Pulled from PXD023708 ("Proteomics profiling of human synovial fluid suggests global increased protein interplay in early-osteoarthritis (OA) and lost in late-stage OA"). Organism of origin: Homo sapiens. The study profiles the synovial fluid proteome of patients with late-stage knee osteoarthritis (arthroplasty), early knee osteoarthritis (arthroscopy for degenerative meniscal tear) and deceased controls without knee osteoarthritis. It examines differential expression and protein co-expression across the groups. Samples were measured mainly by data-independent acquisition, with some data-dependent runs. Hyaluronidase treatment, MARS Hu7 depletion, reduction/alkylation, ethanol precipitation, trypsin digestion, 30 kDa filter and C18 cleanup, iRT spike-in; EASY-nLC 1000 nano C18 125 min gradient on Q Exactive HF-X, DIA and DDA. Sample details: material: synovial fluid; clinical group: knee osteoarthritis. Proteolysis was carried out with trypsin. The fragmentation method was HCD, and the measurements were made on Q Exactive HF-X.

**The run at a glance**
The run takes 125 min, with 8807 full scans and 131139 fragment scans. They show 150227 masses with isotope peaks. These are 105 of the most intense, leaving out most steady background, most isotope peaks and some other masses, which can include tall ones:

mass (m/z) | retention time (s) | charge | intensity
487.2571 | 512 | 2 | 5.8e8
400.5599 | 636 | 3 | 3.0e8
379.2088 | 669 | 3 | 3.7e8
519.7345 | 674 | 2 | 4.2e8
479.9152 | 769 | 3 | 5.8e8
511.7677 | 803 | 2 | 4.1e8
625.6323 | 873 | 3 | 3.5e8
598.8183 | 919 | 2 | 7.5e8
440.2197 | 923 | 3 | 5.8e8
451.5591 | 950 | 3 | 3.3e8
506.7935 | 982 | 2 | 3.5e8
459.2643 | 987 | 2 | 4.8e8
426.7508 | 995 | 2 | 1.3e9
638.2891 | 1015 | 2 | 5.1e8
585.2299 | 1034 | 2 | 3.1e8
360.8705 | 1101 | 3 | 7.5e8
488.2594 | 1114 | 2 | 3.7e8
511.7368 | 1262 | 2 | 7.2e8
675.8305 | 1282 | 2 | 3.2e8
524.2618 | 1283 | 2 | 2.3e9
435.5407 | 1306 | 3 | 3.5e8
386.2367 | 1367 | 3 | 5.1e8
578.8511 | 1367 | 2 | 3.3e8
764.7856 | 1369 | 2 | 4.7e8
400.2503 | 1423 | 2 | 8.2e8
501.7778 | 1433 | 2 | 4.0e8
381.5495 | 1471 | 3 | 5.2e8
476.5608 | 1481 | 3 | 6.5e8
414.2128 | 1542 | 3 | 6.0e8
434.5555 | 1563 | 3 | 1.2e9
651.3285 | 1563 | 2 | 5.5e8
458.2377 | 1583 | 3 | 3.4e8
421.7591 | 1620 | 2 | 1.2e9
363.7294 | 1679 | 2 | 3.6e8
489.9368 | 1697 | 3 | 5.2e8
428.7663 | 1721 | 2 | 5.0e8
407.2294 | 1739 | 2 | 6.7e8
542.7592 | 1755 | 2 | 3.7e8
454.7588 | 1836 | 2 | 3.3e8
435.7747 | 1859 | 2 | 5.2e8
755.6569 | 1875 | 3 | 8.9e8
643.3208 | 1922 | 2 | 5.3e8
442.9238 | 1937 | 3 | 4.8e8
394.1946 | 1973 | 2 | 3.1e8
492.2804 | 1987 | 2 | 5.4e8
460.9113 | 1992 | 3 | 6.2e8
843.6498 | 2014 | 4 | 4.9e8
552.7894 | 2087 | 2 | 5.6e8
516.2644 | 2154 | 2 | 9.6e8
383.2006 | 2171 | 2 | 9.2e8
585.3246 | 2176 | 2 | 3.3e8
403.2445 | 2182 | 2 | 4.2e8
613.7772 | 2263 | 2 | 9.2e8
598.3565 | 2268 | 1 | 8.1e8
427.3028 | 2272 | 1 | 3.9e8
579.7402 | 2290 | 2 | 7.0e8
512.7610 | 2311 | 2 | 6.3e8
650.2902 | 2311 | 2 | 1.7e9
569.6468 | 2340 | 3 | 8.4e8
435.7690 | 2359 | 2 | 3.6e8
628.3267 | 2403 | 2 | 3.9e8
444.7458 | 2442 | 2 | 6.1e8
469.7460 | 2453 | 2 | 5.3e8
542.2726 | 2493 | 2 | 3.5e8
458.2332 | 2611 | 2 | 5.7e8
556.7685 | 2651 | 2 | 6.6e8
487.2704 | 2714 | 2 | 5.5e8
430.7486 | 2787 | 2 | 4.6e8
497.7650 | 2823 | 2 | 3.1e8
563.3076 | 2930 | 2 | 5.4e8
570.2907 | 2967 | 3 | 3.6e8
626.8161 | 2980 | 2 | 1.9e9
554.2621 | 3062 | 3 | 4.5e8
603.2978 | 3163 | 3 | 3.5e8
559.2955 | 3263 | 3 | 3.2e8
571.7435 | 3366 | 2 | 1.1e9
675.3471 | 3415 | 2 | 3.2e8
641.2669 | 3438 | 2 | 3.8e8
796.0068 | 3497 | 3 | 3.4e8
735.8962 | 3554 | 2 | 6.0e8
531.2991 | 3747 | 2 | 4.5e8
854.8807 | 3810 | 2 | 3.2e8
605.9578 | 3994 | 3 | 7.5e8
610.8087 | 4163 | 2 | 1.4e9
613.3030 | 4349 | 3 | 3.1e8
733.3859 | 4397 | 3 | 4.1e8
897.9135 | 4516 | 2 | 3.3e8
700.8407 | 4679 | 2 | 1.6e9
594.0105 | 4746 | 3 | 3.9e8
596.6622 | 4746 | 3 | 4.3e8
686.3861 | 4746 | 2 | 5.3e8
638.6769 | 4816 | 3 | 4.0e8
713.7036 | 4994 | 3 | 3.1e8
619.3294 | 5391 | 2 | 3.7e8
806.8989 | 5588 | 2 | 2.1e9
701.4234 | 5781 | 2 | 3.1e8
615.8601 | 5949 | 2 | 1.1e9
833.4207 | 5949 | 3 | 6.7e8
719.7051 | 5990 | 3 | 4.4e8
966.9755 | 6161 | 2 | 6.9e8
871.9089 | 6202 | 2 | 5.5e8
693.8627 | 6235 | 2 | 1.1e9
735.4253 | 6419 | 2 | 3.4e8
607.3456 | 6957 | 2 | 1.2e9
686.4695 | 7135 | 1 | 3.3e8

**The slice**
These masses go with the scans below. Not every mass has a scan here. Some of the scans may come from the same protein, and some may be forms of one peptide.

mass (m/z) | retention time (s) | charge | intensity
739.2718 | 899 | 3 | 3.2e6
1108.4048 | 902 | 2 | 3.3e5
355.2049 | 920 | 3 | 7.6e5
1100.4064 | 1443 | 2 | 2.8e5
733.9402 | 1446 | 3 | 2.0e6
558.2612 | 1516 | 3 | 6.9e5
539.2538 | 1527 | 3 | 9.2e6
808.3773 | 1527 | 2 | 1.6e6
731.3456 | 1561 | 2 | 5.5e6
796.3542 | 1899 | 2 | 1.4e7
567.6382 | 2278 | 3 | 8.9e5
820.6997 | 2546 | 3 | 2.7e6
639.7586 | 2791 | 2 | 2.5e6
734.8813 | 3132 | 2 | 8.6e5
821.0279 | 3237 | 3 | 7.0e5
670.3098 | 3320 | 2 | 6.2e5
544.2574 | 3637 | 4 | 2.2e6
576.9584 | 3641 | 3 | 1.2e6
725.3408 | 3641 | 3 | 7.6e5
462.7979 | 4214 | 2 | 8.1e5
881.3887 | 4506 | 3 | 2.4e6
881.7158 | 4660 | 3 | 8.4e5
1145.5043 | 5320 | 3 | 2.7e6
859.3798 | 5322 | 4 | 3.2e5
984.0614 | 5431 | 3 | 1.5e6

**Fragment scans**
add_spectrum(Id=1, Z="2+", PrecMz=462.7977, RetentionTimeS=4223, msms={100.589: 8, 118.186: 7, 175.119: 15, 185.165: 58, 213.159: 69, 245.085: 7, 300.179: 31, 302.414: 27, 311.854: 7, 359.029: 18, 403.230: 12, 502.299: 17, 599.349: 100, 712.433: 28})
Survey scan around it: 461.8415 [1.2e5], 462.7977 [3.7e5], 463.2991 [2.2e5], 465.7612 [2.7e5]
Ion assignments: y6 = 599.349; y6 2+ = 300.179; y7 +L = 712.433; b2 +IV = 213.159; a2 = 185.165
Candidates, best first:
#1 IVLQVPAGK (85%)
From: Intermembrane lipid transfer protein VPS13B (VPS13B, Q7Z7G8)

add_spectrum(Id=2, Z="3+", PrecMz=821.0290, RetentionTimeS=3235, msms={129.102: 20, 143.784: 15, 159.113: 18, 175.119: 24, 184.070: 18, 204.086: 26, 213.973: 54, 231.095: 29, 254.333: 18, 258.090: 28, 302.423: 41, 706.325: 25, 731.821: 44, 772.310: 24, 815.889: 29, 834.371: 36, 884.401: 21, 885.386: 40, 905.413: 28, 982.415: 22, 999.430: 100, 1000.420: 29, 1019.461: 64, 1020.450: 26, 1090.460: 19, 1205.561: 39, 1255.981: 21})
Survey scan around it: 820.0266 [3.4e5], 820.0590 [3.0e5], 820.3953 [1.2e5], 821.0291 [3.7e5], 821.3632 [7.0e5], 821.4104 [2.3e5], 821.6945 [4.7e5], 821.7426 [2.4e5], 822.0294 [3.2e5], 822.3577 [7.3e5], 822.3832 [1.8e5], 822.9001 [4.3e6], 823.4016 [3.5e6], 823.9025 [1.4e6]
Ion assignments: y1 +R = 175.119; y5 = 706.325; y6 +Q = 834.371; y7 +A = 905.413; y8 +N = 1019.461; y10 +SV = 1205.561; y12 2+ +PC(+57.02) = 731.821; b6 = 772.310; b7 +L = 885.386; b8 +N = 999.430; b8-NH3 = 982.415; int PC(+57.02) = 258.090
Candidates, best first:
#1 NC(+57.02)RN(+0.98)PELNPC(+57.02)SVNAQC(+57.02)IEER (50%)
#2 N(+0.98)C(+57.02)RNPELNPC(+57.02)SVNAQC(+57.02)IEER (35%)
From: Thrombospondin-4 (THBS4, P35443)

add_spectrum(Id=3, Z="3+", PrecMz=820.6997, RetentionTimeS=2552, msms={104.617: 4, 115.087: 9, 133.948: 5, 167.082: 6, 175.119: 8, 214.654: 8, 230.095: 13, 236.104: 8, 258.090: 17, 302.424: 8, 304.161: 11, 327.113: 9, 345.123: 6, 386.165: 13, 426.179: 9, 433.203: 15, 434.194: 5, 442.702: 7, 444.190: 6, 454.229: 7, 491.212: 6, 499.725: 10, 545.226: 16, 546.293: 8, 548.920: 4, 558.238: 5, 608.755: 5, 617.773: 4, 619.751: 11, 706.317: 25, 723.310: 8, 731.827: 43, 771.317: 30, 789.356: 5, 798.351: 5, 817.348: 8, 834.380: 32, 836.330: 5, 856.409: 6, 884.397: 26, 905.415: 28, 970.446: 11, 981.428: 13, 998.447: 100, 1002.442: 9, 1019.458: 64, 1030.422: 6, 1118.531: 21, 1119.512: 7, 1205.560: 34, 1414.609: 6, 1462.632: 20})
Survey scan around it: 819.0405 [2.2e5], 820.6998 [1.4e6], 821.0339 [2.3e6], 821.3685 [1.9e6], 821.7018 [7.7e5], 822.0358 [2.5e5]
Ion assignments: y1 +R = 175.119; y2 +E = 304.161; y3 +E = 433.203; y4 +I = 546.293; y5 +C(+57.02) = 706.317; y6 +Q = 834.380; y7 +A = 905.415; y8 +N = 1019.458; y9 +V = 1118.531; y10 +S = 1205.560; y12 +PC(+57.02) = 1462.632; y12 2+ = 731.827; b4 = 545.226; b6 +PE = 771.317; b6 2+ = 386.165; b7 +L = 884.397; b7 2+ = 442.702; b8 +N = 998.447; b8 2+ = 499.725; y6-NH3 = 817.348; y8-NH3 = 1002.442; y12-NH3 2+ = 723.310; b7-NH3 2+ = 434.194; b8-NH3 = 981.428; b8-NH3 2+ = 491.212; b10-NH3 2+ = 619.751; a7 = 856.409; a8 = 970.446; int PC(+57.02)-CO = 230.095; int PC(+57.02) = 258.090; int PC(+57.02)S-H2O = 327.113; int PC(+57.02)S = 345.123; int PC(+57.02)SV = 444.190; int NPEL = 454.229; int PC(+57.02)SVN = 558.238
Candidates, best first:
#1 NC(+57.02)RNPELNPC(+57.02)SVNAQC(+57.02)IEER (99%)
From: Thrombospondin-4 (THBS4, P35443)

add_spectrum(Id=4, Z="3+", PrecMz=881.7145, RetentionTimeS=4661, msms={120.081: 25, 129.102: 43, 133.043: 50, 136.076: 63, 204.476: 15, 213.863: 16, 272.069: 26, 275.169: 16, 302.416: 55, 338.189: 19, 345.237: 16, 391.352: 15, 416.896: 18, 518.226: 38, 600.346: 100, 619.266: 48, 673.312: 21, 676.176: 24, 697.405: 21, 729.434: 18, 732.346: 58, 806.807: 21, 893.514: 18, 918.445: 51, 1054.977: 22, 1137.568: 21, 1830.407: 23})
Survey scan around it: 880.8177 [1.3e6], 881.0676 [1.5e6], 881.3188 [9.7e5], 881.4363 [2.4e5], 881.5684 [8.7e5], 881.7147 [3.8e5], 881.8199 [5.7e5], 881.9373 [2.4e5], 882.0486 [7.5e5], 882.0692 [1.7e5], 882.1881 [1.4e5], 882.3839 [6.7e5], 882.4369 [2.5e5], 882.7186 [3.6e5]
Ion assignments: y2 +QK = 275.169; y5 +NN(+0.98)D = 619.266; y6 +L = 732.346; y8 +SV = 918.445; b6 = 673.312; b14 2+ = 806.807; y1-H2O = 129.102; immonium F = 120.081; immonium C(cam) = 133.043
Candidates, best first:
#1 NSDKDIFGDAC(+57.02)DNC(+57.02)LSVLNN(+0.98)DQK (45%)
#2 NSDKDIFGDAC(+57.02)DNC(+57.02)LSVLN(+0.98)NDQK (45%)
From: Thrombospondin-4 (THBS4, P35443)

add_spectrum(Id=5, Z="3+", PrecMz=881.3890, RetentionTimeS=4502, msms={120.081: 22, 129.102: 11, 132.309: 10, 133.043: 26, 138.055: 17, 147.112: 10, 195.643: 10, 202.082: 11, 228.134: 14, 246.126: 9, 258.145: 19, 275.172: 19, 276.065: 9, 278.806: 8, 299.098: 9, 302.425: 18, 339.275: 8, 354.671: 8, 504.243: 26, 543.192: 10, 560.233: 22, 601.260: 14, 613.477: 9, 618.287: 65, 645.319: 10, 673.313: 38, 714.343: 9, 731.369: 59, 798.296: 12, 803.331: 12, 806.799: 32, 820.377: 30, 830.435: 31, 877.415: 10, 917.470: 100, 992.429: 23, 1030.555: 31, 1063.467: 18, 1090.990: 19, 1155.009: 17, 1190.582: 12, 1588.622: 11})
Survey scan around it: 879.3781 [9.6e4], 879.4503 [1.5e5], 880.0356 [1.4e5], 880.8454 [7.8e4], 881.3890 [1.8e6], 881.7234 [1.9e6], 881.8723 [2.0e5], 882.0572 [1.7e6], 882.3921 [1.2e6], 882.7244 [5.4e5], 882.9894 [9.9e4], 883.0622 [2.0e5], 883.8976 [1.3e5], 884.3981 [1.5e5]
Ion assignments: y1 +K = 147.112; y2 +Q = 275.172; y4 +ND = 504.243; y5 +N = 618.287; y6 +L = 731.369; y7 +V = 830.435; y8 +S = 917.470; y9 +L = 1030.555; y10 +C(+57.02) = 1190.582; b2 +NS = 202.082; b5 +DKD = 560.233; b6 +I = 673.313; b7 +F = 820.377; b8 +G = 877.415; b9 +D = 992.429; b10 +A = 1063.467; b14 2+ = 806.799; y1-H2O = 129.102; y2-NH3 = 258.145; y5-NH3 = 601.260; y6-NH3 = 714.343; y20-NH3 2+ = 1155.009; b3-H2O = 299.098; b14-NH3 2+ = 798.296; a6 = 645.319; int LN = 228.134; int C(+57.02)D = 276.065; immonium F = 120.081; immonium C(cam) = 133.043
Candidates, best first:
#1 NSDKDIFGDAC(+57.02)DNC(+57.02)LSVLNNDQK (99%)
From: Thrombospondin-4 (THBS4, P35443)

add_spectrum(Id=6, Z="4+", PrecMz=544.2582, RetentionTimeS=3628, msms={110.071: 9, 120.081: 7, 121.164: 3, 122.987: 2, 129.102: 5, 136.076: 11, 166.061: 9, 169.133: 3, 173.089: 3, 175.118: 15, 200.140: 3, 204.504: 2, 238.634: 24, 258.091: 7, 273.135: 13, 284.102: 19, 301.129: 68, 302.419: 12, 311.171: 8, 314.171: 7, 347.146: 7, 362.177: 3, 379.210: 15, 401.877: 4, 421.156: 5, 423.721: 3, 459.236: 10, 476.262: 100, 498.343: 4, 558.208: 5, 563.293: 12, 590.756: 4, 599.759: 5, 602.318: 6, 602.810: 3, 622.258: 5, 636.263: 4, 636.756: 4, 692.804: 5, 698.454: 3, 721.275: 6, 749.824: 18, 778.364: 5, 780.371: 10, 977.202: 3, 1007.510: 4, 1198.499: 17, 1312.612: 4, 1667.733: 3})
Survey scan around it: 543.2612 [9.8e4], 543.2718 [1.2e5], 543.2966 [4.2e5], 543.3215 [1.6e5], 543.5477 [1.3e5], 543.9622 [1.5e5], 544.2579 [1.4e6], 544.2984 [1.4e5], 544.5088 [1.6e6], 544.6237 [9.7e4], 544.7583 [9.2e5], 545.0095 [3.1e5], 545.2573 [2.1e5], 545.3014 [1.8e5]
Ion assignments: y1 +R = 175.118; y3 +GF = 379.210; y4 +P = 476.262; y4 2+ = 238.634; y5 +S = 563.293; b2 +YH = 301.129; b4 +PC(+57.02) = 558.208; b5 +Y = 721.275; b10 2+ = 636.263; b11 2+ +I = 692.804; b12 2+ +N = 749.824; y3-NH3 = 362.177; y4-NH3 = 459.236; a2 = 273.135; int PC(+57.02) = 258.091; int PC(+57.02)Y = 421.156; immonium H = 110.071; immonium F = 120.081; immonium Y = 136.076
Candidates, best first:
#1 YHPC(+57.02)YPGVHC(+57.02)INLSPGFR (99%)
From: Thrombospondin-4 (THBS4, P35443)

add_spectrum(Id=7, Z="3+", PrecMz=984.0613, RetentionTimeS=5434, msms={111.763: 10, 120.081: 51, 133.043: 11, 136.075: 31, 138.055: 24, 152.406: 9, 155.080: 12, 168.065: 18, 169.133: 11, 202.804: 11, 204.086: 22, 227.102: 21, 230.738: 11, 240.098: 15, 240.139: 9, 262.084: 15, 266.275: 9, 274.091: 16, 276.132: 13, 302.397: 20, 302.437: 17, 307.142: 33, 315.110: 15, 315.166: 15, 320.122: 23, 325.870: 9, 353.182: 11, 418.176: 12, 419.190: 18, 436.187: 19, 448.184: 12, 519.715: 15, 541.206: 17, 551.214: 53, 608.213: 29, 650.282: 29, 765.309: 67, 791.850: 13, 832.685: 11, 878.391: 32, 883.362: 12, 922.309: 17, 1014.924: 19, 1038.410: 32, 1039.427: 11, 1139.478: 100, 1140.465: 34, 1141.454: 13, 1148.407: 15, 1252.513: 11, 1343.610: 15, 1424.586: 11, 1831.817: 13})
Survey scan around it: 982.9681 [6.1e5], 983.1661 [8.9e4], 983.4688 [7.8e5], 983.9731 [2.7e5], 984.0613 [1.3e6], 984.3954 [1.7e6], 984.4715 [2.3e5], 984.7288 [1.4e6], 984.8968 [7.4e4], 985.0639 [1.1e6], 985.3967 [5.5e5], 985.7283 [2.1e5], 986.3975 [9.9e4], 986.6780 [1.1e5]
Ion assignments: y2 +C(+57.02)K = 307.142; y3 +E = 436.187; y4 +D = 551.214; y5 +V = 650.282; y6 +D = 765.309; y7 +I = 878.391; y8 +C(+57.02) = 1038.410; y8 2+ = 519.715; y9 +T = 1139.478; y12 +N(+0.98)GI = 1424.586; y14 2+ +TG = 791.850; y18 2+ = 1014.924; b3 +DGF = 320.122; b4 +Q = 448.184; b5 +C(+57.02) = 608.213; b8 +GPC(+57.02) = 922.309; b10 +PE = 1148.407; y3-H2O = 418.176; int GP = 155.080; int PE = 227.102; int TC(+57.02) = 262.084; int FQ = 276.132; int C(+57.02)GP = 315.110; int PC(+57.02)PEG = 541.206; immonium F = 120.081; immonium C(cam) = 133.043; immonium Y = 136.075
Candidates, best first:
#1 DGFQC(+57.02)GPC(+57.02)PEGYTGN(+0.98)GITC(+57.02)IDVDEC(+57.02)K (90%)
From: Thrombospondin-4 (THBS4, P35443)

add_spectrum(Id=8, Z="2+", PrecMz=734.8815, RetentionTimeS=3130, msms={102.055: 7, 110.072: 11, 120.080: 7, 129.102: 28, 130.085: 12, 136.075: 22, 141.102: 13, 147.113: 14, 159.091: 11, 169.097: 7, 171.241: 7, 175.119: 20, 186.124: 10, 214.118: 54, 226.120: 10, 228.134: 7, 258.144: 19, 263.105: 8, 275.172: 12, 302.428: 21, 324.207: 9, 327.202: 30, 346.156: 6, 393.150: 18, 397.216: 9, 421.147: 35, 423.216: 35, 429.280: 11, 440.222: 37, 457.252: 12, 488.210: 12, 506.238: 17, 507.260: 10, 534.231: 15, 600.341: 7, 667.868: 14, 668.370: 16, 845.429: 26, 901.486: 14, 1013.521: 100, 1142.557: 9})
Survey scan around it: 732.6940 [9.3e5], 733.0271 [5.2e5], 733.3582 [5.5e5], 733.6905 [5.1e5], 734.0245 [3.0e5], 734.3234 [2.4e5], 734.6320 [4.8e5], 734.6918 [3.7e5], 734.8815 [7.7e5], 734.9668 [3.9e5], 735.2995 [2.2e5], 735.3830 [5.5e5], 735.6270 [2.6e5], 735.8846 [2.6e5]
Ion assignments: y1 +R = 175.119; y4 +ANP = 457.252; y8 = 845.429; y8 2+ = 423.216; y10 +PA = 1013.521; y10 2+ = 507.260; y11 +E = 1142.557; b2 +VN = 214.118; b3 +L = 327.202; y4-NH3 = 440.222; a2 = 186.124; int PA-CO = 141.102; int PA = 169.097; int APG = 226.120; int NL = 228.134; immonium E = 102.055; immonium F = 120.080
Candidates, best first:
#1 VNLEPAPGFSANPR (90%)
From: Cartilage intermediate layer protein 2 (CILP2, Q8IUL8)

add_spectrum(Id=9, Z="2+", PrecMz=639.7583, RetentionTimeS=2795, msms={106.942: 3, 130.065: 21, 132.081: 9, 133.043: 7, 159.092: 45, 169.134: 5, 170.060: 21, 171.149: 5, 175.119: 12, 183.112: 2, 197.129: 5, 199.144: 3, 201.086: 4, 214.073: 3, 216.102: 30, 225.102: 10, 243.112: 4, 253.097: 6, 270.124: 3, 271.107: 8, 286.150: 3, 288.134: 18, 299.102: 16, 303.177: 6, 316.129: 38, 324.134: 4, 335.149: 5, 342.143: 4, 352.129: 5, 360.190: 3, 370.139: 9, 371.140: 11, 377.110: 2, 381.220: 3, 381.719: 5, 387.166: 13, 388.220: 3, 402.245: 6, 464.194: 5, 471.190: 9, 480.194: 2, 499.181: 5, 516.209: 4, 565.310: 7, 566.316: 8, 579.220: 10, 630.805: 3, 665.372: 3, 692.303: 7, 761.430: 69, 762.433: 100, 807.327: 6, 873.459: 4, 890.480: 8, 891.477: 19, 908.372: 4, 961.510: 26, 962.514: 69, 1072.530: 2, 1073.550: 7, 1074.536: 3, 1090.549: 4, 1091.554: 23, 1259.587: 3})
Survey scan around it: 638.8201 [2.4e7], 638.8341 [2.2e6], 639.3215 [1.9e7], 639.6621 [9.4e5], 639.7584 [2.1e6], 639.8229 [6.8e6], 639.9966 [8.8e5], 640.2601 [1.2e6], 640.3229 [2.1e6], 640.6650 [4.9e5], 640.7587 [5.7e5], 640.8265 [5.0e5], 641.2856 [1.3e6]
Ion assignments: y1 +R = 175.119; y2 +C(+57.02) = 335.149; y3 +E = 464.194; y4 +D = 579.220; y5 +I = 692.303; y6 +D = 807.327; y7 +T = 908.372; b3 +(-17.03)-QVC(+57.02) = 371.140; a2 = 183.112; immonium C(cam) = 133.043
Candidates, best first:
#1 (-17.03)-QVC(+57.02)TDIDEC(+57.02)R (90%)
From: Thrombospondin-4 (THBS4, P35443)
Apparently also in the isolation window: WEAEPVYVQR, 2+, precursor 638.82. Ions: y2 = 303.177; b2 = 316.129; b3 = 387.166; y3 = 402.245; b4 = 516.209; y4 = 565.310; y6 = 761.430; y8 = 961.510; y9 = 1090.549

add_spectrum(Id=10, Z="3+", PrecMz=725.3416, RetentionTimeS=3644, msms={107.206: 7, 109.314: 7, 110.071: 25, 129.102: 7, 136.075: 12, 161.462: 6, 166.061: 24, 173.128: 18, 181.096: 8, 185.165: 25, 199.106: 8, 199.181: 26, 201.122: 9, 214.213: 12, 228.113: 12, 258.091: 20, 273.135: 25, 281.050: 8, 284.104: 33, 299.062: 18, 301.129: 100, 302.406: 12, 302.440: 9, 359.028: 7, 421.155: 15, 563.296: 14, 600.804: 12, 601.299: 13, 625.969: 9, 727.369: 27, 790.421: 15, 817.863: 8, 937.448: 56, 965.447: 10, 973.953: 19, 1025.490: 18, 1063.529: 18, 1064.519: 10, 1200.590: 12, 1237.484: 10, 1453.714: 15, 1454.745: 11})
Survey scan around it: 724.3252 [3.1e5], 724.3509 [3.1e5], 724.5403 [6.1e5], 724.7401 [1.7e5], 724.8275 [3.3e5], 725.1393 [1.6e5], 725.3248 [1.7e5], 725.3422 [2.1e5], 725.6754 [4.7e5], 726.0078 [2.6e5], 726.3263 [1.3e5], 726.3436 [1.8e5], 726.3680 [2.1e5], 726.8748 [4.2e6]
Ion assignments: y5 = 563.296; y7 +NL = 790.421; y9 +C(+57.02)I = 1063.529; y10 +H = 1200.590; y10 2+ = 600.804; y13 +PGV = 1453.714; y13 2+ = 727.369; y16 2+ +PC(+57.02)Y = 937.448; b2 +YH = 301.129; a2 = 273.135; int LS-CO = 173.128; int LS = 201.122; int PC(+57.02) = 258.091; int PC(+57.02)Y = 421.155; immonium H = 110.071; immonium Y = 136.075
Candidates, best first:
#1 YHPC(+57.02)YPGVHC(+57.02)INLSPGFR (90%)
From: Thrombospondin-4 (THBS4, P35443)

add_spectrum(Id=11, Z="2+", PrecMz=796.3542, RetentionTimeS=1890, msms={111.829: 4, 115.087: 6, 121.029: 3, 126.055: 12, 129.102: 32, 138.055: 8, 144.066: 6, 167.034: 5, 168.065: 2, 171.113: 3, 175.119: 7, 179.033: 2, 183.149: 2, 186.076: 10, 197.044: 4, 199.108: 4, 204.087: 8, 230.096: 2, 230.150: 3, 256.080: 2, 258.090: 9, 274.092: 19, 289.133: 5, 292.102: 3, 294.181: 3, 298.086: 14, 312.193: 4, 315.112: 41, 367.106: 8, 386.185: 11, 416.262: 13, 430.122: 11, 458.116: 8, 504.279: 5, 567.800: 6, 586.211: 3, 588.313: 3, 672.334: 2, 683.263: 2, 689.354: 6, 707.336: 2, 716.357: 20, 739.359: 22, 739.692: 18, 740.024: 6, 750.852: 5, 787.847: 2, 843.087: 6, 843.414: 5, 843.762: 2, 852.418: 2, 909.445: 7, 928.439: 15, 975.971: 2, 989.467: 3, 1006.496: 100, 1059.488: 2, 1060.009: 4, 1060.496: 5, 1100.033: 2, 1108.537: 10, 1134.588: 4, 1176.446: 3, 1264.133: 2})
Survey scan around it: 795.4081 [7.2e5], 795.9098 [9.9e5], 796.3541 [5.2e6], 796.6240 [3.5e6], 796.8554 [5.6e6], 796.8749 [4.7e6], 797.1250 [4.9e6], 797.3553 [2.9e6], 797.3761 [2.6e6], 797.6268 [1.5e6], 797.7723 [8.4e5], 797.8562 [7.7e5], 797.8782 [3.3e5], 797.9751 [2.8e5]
Ion assignments: none made
Candidates, best first: not identified

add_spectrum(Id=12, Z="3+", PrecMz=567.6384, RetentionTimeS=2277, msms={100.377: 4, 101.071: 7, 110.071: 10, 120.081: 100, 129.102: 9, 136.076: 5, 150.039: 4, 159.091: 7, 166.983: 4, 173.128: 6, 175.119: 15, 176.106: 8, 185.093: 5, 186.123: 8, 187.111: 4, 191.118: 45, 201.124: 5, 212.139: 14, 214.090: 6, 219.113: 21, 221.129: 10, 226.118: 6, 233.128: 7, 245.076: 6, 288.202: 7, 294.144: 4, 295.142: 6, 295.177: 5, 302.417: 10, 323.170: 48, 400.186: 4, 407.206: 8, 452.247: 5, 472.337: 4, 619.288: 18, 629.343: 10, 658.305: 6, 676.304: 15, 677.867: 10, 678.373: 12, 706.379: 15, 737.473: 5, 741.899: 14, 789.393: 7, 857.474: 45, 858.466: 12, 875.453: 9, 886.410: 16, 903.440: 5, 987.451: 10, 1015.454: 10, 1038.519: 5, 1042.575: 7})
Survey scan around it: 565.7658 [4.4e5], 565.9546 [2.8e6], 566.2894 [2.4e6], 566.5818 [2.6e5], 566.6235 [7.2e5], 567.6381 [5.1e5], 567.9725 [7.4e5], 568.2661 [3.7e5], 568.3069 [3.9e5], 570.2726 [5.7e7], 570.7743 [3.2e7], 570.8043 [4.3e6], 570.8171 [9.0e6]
Ion assignments: y1 +R = 175.119; y2 +L = 288.202; y7 = 857.474; y8 +K(+57.02) = 1042.575; y10 2+ +SQ = 629.343; y11 2+ +P = 677.867; y12 2+ +G = 706.379; y13 2+ +A = 741.899; b2 +AF = 219.113; a2 = 191.118; int PS = 185.093; int AGP = 226.118; immonium Q = 101.071; immonium F = 120.081; y11 2+ 13C = 678.373
Candidates, best first:
#1 AFAGPSQK(+57.02)PETIELR (90%)
From: Thrombospondin-4 (THBS4, P35443)

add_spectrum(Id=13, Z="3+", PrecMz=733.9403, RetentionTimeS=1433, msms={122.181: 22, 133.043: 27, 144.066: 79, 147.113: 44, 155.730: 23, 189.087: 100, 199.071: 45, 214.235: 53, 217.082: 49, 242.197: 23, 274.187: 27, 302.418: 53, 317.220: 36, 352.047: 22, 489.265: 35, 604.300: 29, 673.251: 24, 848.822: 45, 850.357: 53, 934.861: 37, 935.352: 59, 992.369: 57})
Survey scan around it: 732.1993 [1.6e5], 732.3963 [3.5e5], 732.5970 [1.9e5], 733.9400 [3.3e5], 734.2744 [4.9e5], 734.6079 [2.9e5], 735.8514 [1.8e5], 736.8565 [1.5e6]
Ion assignments: y1 +K = 147.113; y3 +GI = 317.220; y5 +GD = 489.265; y6 +D = 604.300; y8 +DM = 850.357; y16 2+ = 848.822; y18 2+ +GD = 934.861; y19 2+ +D = 992.369; b2 +DT = 217.082; b2-H2O = 199.071; a2 = 189.087; immonium C(cam) = 133.043
Candidates, best first:
#1 DTDGDGRGDAC(+57.02)DDDMDGDGIK (90%)
From: Thrombospondin-4 (THBS4, P35443)

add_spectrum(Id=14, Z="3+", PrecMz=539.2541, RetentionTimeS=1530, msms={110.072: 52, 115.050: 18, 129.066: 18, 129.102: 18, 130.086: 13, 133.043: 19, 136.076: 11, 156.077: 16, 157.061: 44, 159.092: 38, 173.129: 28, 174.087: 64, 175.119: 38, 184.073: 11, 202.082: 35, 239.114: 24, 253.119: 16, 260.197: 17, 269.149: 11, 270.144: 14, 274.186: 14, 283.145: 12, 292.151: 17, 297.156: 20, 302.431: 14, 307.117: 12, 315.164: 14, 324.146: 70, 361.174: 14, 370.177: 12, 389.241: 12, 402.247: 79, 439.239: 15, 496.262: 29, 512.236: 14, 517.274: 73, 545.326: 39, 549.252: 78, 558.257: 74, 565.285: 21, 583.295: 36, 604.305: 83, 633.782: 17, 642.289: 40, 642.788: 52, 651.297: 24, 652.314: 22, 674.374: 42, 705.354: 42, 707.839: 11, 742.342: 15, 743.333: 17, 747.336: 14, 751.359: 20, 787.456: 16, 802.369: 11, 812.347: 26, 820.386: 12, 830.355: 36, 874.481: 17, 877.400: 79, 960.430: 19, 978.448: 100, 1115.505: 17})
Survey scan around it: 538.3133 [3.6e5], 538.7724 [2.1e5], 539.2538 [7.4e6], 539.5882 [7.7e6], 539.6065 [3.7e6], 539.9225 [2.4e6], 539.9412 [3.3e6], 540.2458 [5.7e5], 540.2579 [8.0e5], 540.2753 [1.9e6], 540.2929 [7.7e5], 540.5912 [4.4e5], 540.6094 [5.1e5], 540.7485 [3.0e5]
Ion assignments: y1 +R = 175.119; y2 +V = 274.186; y3 +Q = 402.247; y4 +D = 517.274; y5 +S = 604.305; y6 +T = 705.354; y7 +D = 820.386; y8 +G = 877.400; y9 +T = 978.448; y10 +H = 1115.505; y10 2+ = 558.257; y11 2+ +W = 651.297; y12 2+ +L = 707.839; y13 2+ +S = 751.359; b2 +NS = 202.082; b3 +L = 315.164; b6 2+ +WHT = 370.177; y7-H2O = 802.369; y9-H2O = 960.430; y10-H2O 2+ = 549.252; y11-H2O 2+ = 642.289; y11-NH3 2+ = 642.788; y13-H2O 2+ = 742.342; b2-H2O = 184.073; b3-H2O = 297.156; b6-H2O 2+ = 361.174; a2 = 174.087; int HT = 239.114; int WH = 324.146; immonium H = 110.072; immonium W = 159.092
Candidates, best first:
#1 NSLWHTGDTSDQVR (99%)
From: Thrombospondin-4 (THBS4, P35443)

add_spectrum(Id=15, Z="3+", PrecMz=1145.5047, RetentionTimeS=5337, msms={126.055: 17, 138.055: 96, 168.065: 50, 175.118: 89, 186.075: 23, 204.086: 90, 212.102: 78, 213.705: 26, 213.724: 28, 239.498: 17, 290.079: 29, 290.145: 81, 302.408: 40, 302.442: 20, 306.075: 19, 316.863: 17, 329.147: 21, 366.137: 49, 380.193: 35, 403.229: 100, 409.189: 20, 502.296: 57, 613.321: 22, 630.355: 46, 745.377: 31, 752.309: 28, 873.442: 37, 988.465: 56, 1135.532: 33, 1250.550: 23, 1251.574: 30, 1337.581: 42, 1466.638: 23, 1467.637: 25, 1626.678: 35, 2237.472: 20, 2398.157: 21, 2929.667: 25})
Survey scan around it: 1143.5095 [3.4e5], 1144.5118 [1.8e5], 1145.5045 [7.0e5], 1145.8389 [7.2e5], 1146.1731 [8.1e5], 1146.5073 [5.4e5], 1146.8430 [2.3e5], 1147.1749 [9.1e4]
Ion assignments: y1 +R = 175.118; y2 +D = 290.145; y3 +I = 403.229; y4 +V = 502.296; y5 +Q = 630.355; y6 +D = 745.377; y7 +Q = 873.442; y8 +D = 988.465; y9 +F = 1135.532; y10 +D = 1250.550; y11 +S = 1337.581; y12 +E = 1466.638; y13 +C(+57.02) = 1626.678; y5-NH3 = 613.321; int PN = 212.102; int C(+57.02)E = 290.079; int AQE = 329.147; int PNPA = 380.193; y12 13C = 1467.637
Candidates, best first:
#1 LVPNPAQEDSNSDGVGDIC(+57.02)ESDFDQDQVIDR (90%)
From: Thrombospondin-4 (THBS4, P35443)

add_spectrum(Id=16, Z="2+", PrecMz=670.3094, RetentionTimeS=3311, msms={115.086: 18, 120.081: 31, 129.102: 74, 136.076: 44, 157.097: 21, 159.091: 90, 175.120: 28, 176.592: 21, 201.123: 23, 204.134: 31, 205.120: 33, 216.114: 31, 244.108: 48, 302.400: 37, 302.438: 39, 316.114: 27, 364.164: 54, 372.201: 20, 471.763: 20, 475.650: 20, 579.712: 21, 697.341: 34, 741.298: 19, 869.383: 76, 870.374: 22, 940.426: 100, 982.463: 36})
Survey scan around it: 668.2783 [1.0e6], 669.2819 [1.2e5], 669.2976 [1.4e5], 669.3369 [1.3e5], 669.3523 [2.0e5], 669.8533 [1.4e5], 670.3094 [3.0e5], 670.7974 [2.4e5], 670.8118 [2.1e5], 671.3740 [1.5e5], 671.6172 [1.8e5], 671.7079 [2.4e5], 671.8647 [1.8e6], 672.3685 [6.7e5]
Ion assignments: y2 +GK = 204.134; y3 +C(+57.02) = 364.164; y6 +GYI = 697.341; y8 +GD = 869.383; y9 +A = 940.426; b2 +GV = 157.097; a2 = 129.102; int GW-CO = 216.114; int GW = 244.108; immonium Y = 136.076; immonium W = 159.091
Candidates, best first:
#1 GVGWAGDGYIC(+57.02)GK (99%)
From: Thrombospondin-4 (THBS4, P35443)

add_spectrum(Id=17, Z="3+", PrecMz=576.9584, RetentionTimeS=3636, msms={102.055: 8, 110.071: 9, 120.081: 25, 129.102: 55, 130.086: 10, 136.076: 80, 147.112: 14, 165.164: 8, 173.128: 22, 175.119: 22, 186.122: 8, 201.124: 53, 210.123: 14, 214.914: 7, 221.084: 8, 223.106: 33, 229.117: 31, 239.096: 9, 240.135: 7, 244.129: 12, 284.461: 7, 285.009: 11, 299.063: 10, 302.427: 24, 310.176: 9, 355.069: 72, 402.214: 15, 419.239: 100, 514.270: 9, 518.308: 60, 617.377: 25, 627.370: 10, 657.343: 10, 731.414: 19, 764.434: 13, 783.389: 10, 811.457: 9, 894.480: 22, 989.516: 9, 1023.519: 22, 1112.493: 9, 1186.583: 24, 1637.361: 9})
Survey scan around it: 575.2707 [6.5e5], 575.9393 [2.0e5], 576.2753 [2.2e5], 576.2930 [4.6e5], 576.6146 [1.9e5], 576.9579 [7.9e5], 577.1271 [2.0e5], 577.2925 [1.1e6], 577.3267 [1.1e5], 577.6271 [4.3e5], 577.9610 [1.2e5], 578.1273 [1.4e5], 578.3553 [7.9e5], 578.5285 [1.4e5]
Ion assignments: y1 +R = 175.119; y3 +PF = 419.239; y3 2+ = 210.123; y4 +V = 518.308; y5 +V = 617.377; y6 +N = 731.414; y7 +Y = 894.480; y8 +E = 1023.519; y9 +Y = 1186.583; b2 +VE = 229.117; b9 = 1112.493; y3-NH3 = 402.214; a2 = 201.124; int DK = 244.129; immonium E = 102.055; immonium F = 120.081; immonium Y = 136.076
Candidates, best first:
#1 VEADKYEYNVVPFR (99%)
From: Cartilage intermediate layer protein 2 (CILP2, Q8IUL8)

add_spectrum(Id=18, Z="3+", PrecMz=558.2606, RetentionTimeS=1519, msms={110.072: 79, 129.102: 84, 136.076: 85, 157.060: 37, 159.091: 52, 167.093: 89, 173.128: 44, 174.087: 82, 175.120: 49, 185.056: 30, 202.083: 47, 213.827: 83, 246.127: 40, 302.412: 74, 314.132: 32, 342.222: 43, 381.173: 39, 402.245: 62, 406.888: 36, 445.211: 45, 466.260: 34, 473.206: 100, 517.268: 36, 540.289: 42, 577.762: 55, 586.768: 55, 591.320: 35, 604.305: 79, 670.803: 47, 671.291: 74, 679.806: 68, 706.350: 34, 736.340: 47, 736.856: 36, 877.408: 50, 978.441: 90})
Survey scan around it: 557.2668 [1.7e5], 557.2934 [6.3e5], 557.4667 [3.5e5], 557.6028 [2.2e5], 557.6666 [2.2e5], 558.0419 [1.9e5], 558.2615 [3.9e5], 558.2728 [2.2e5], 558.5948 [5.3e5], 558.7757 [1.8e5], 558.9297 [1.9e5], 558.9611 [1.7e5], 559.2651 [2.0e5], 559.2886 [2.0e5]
Against scan 14, the neutral mass is about 57.02 Da heavier. The peaks in common include scan 14's b2, y1, y3, y4, y5, y8 and y9. Shifted by that mass, divided by the ion's charge: that scan's y10 2+ to 586.768, y11 2+ to 679.806, y12 2+ to 736.340.
Ion assignments: y1 +R = 175.120; y3 +QV = 402.245; y4 +D = 517.268; y5 +S = 604.305; y8 +GDT = 877.408; y9 +T = 978.441; y10 2+ +H(+57.02) = 586.768; y11 2+ +W = 679.806; y12 2+ +L = 736.340; b2 +NS = 202.083; y10-H2O 2+ = 577.762; y11-H2O 2+ = 670.803; y11-NH3 2+ = 671.291; b2-NH3 = 185.056; a2 = 174.087; immonium H = 110.072; immonium W = 159.091
Candidates, best first:
#1 NSLWH(+57.02)TGDTSDQVR (75%)
From: Thrombospondin-4 (THBS4, P35443), if the peptide is right

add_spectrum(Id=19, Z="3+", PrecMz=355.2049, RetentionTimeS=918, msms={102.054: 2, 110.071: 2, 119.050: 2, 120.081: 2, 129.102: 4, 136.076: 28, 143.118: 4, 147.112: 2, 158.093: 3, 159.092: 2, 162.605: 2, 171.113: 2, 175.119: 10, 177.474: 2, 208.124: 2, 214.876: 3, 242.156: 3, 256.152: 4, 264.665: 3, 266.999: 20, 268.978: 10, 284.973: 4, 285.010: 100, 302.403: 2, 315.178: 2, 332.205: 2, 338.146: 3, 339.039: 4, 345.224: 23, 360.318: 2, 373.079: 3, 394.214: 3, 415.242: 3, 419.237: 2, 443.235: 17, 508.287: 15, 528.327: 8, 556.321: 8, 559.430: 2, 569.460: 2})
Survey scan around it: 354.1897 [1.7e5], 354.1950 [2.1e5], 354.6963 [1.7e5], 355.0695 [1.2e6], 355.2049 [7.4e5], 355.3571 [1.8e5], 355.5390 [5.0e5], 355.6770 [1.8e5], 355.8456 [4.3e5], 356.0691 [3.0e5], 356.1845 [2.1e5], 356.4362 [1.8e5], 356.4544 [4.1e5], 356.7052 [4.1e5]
Ion assignments: y1 +R = 175.119; y3 +GL = 345.224; y4 +Y = 508.287; b3 +TRG = 315.178; b3 2+ = 158.093; b4 +Q = 443.235; b5 +L = 556.321; a4 = 415.242; a5 = 528.327; immonium Y = 136.076
Candidates, best first:
#1 TRGQLYGLR (99%)
From: Cartilage intermediate layer protein 2 (CILP2, Q8IUL8)

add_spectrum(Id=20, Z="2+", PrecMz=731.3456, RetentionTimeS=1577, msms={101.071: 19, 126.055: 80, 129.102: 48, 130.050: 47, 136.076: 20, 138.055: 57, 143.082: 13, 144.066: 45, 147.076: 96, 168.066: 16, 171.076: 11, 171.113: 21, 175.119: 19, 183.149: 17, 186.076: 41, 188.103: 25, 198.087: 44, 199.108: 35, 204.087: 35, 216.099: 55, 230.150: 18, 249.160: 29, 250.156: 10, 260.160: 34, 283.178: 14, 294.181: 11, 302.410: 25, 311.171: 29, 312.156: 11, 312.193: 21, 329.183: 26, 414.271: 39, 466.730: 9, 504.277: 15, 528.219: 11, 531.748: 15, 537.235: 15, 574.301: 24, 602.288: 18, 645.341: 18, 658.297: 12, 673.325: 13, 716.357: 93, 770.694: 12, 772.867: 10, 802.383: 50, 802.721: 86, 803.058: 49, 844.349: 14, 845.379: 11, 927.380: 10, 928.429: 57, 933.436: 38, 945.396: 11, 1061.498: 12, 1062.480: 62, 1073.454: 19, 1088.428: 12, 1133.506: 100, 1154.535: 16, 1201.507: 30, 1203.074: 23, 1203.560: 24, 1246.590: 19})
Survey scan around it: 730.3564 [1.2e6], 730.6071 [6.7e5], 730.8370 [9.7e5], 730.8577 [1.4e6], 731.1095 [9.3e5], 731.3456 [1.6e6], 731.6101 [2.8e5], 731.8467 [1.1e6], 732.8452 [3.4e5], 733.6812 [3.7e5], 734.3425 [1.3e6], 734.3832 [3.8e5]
Ion assignments: y4 = 414.271; y5 +C(+57.02) = 574.301; y6 +A = 645.341; y8 +C(+57.02)Q = 933.436; y9 +E = 1062.480; y9 2+ = 531.748; y10 +A = 1133.506; y11 +I = 1246.590; b2 +NT = 216.099; b3 +I = 329.183; y1-H2O = 129.102; b2-H2O = 198.087; b3-H2O = 311.171; b3-NH3 = 312.156; b10-NH3 = 1088.428; a2 = 188.103; immonium Q = 101.071
Candidates, best first:
#1 NTIAEC(+57.02)QAC(+57.02)GPLK (99%)
From: Thrombospondin-4 (THBS4, P35443)

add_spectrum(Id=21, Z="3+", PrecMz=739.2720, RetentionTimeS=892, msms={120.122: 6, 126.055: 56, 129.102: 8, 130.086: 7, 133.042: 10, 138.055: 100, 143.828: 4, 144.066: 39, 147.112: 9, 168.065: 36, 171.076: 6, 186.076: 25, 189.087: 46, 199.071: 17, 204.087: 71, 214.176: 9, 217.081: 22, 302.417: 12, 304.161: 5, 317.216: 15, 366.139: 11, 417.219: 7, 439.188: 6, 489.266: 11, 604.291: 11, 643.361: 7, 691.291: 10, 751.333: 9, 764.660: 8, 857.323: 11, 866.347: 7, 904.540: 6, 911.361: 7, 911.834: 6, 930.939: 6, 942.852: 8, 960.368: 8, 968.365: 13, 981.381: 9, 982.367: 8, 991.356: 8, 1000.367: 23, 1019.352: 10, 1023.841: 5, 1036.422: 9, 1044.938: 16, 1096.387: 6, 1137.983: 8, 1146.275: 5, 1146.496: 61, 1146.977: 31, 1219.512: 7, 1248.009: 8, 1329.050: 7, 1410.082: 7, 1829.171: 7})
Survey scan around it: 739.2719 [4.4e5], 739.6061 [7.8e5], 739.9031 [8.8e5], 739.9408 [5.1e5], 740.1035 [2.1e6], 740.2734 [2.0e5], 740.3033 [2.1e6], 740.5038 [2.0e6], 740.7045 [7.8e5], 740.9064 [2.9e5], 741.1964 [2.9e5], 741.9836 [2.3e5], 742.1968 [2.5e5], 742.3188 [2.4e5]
Relative to scan 13, this peptide measures about 16.00 Da heavier. Shared peaks include scan 13's b2, y1, y3, y5 and y6. Shifted by that mass, divided by the ion's charge: scan 13's y8 to 866.347, y18 2+ to 942.852, y19 2+ to 1000.367.
Ion assignments: y1 +K = 147.112; y3 +GI = 317.216; y5 +GD = 489.266; y6 +D = 604.291; y7 +M(+15.99) = 751.333; y8 +D = 866.347; y9 +D = 981.381; y18 2+ = 942.852; y19 2+ +D = 1000.367; b2 +DT = 217.081; b10 = 960.368; y1-H2O = 129.102; y1-NH3 = 130.086; y19-CH4SO 2+ = 968.365; y19-H2O 2+ = 991.356; b2-H2O = 199.071; a2 = 189.087; immonium C(cam) = 133.042
Candidates, best first:
#1 DTDGDGRGDAC(+57.02)DDDM(+15.99)DGDGIK (99%)
From: Thrombospondin-4 (THBS4, P35443)

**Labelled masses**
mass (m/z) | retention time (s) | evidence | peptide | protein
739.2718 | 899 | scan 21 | DTDGDGRGDAC(+57.02)DDDM(+15.99)DGDGIK | THBS4
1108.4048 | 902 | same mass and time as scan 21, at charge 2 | DTDGDGRGDAC(+57.02)DDDM(+15.99)DGDGIK | THBS4
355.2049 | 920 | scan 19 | TRGQLYGLR | CILP2
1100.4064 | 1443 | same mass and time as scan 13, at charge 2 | DTDGDGRGDAC(+57.02)DDDMDGDGIK | THBS4
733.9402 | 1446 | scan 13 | DTDGDGRGDAC(+57.02)DDDMDGDGIK | THBS4
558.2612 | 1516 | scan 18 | NSLWH(+57.02)TGDTSDQVR (uncertain) | THBS4, if the peptide is right
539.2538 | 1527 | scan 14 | NSLWHTGDTSDQVR | THBS4
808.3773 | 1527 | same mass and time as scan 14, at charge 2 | NSLWHTGDTSDQVR | THBS4
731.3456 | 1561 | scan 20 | NTIAEC(+57.02)QAC(+57.02)GPLK | THBS4
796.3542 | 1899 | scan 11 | no label | -
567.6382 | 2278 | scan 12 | AFAGPSQK(+57.02)PETIELR | THBS4
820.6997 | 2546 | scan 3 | NC(+57.02)RNPELNPC(+57.02)SVNAQC(+57.02)IEER | THBS4
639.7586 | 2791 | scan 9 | (-17.03)-QVC(+57.02)TDIDEC(+57.02)R | THBS4
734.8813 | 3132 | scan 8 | VNLEPAPGFSANPR | CILP2
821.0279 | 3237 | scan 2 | NC(+57.02)RN(+0.98)PELNPC(+57.02)SVNAQC(+57.02)IEER (site uncertain) | THBS4
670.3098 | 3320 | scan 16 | GVGWAGDGYIC(+57.02)GK | THBS4
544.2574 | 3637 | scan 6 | YHPC(+57.02)YPGVHC(+57.02)INLSPGFR | THBS4
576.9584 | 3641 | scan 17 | VEADKYEYNVVPFR | CILP2
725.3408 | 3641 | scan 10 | YHPC(+57.02)YPGVHC(+57.02)INLSPGFR | THBS4
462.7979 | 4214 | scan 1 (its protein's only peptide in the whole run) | IVLQVPAGK | VPS13B (rests on one peptide)
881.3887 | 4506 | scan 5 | NSDKDIFGDAC(+57.02)DNC(+57.02)LSVLNNDQK | THBS4
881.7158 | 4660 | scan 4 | NSDKDIFGDAC(+57.02)DNC(+57.02)LSVLNN(+0.98)DQK (site uncertain) | THBS4
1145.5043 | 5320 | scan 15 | LVPNPAQEDSNSDGVGDIC(+57.02)ESDFDQDQVIDR | THBS4
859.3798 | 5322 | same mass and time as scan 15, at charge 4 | LVPNPAQEDSNSDGVGDIC(+57.02)ESDFDQDQVIDR | THBS4
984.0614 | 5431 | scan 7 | DGFQC(+57.02)GPC(+57.02)PEGYTGN(+0.98)GITC(+57.02)IDVDEC(+57.02)K | THBS4

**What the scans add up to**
- Scans 2, 3, 4, 5, 6, 7, 9, 10, 12, 13, 14, 15, 16, 20 and 21: 11 peptides of Thrombospondin-4 (THBS4, P35443). These scans cover residues 159-173, 253-265, 306-349, 375-384, 423-442, 451-463, 533-576, 685-715 and 851-864 of its 961 residues. Scan 18 may belong here too.
- Scans 8, 17 and 19: 3 peptides of Cartilage intermediate layer protein 2 (CILP2, Q8IUL8). These scans cover residues 763-776, 902-915 and 965-973 of its 1156 residues.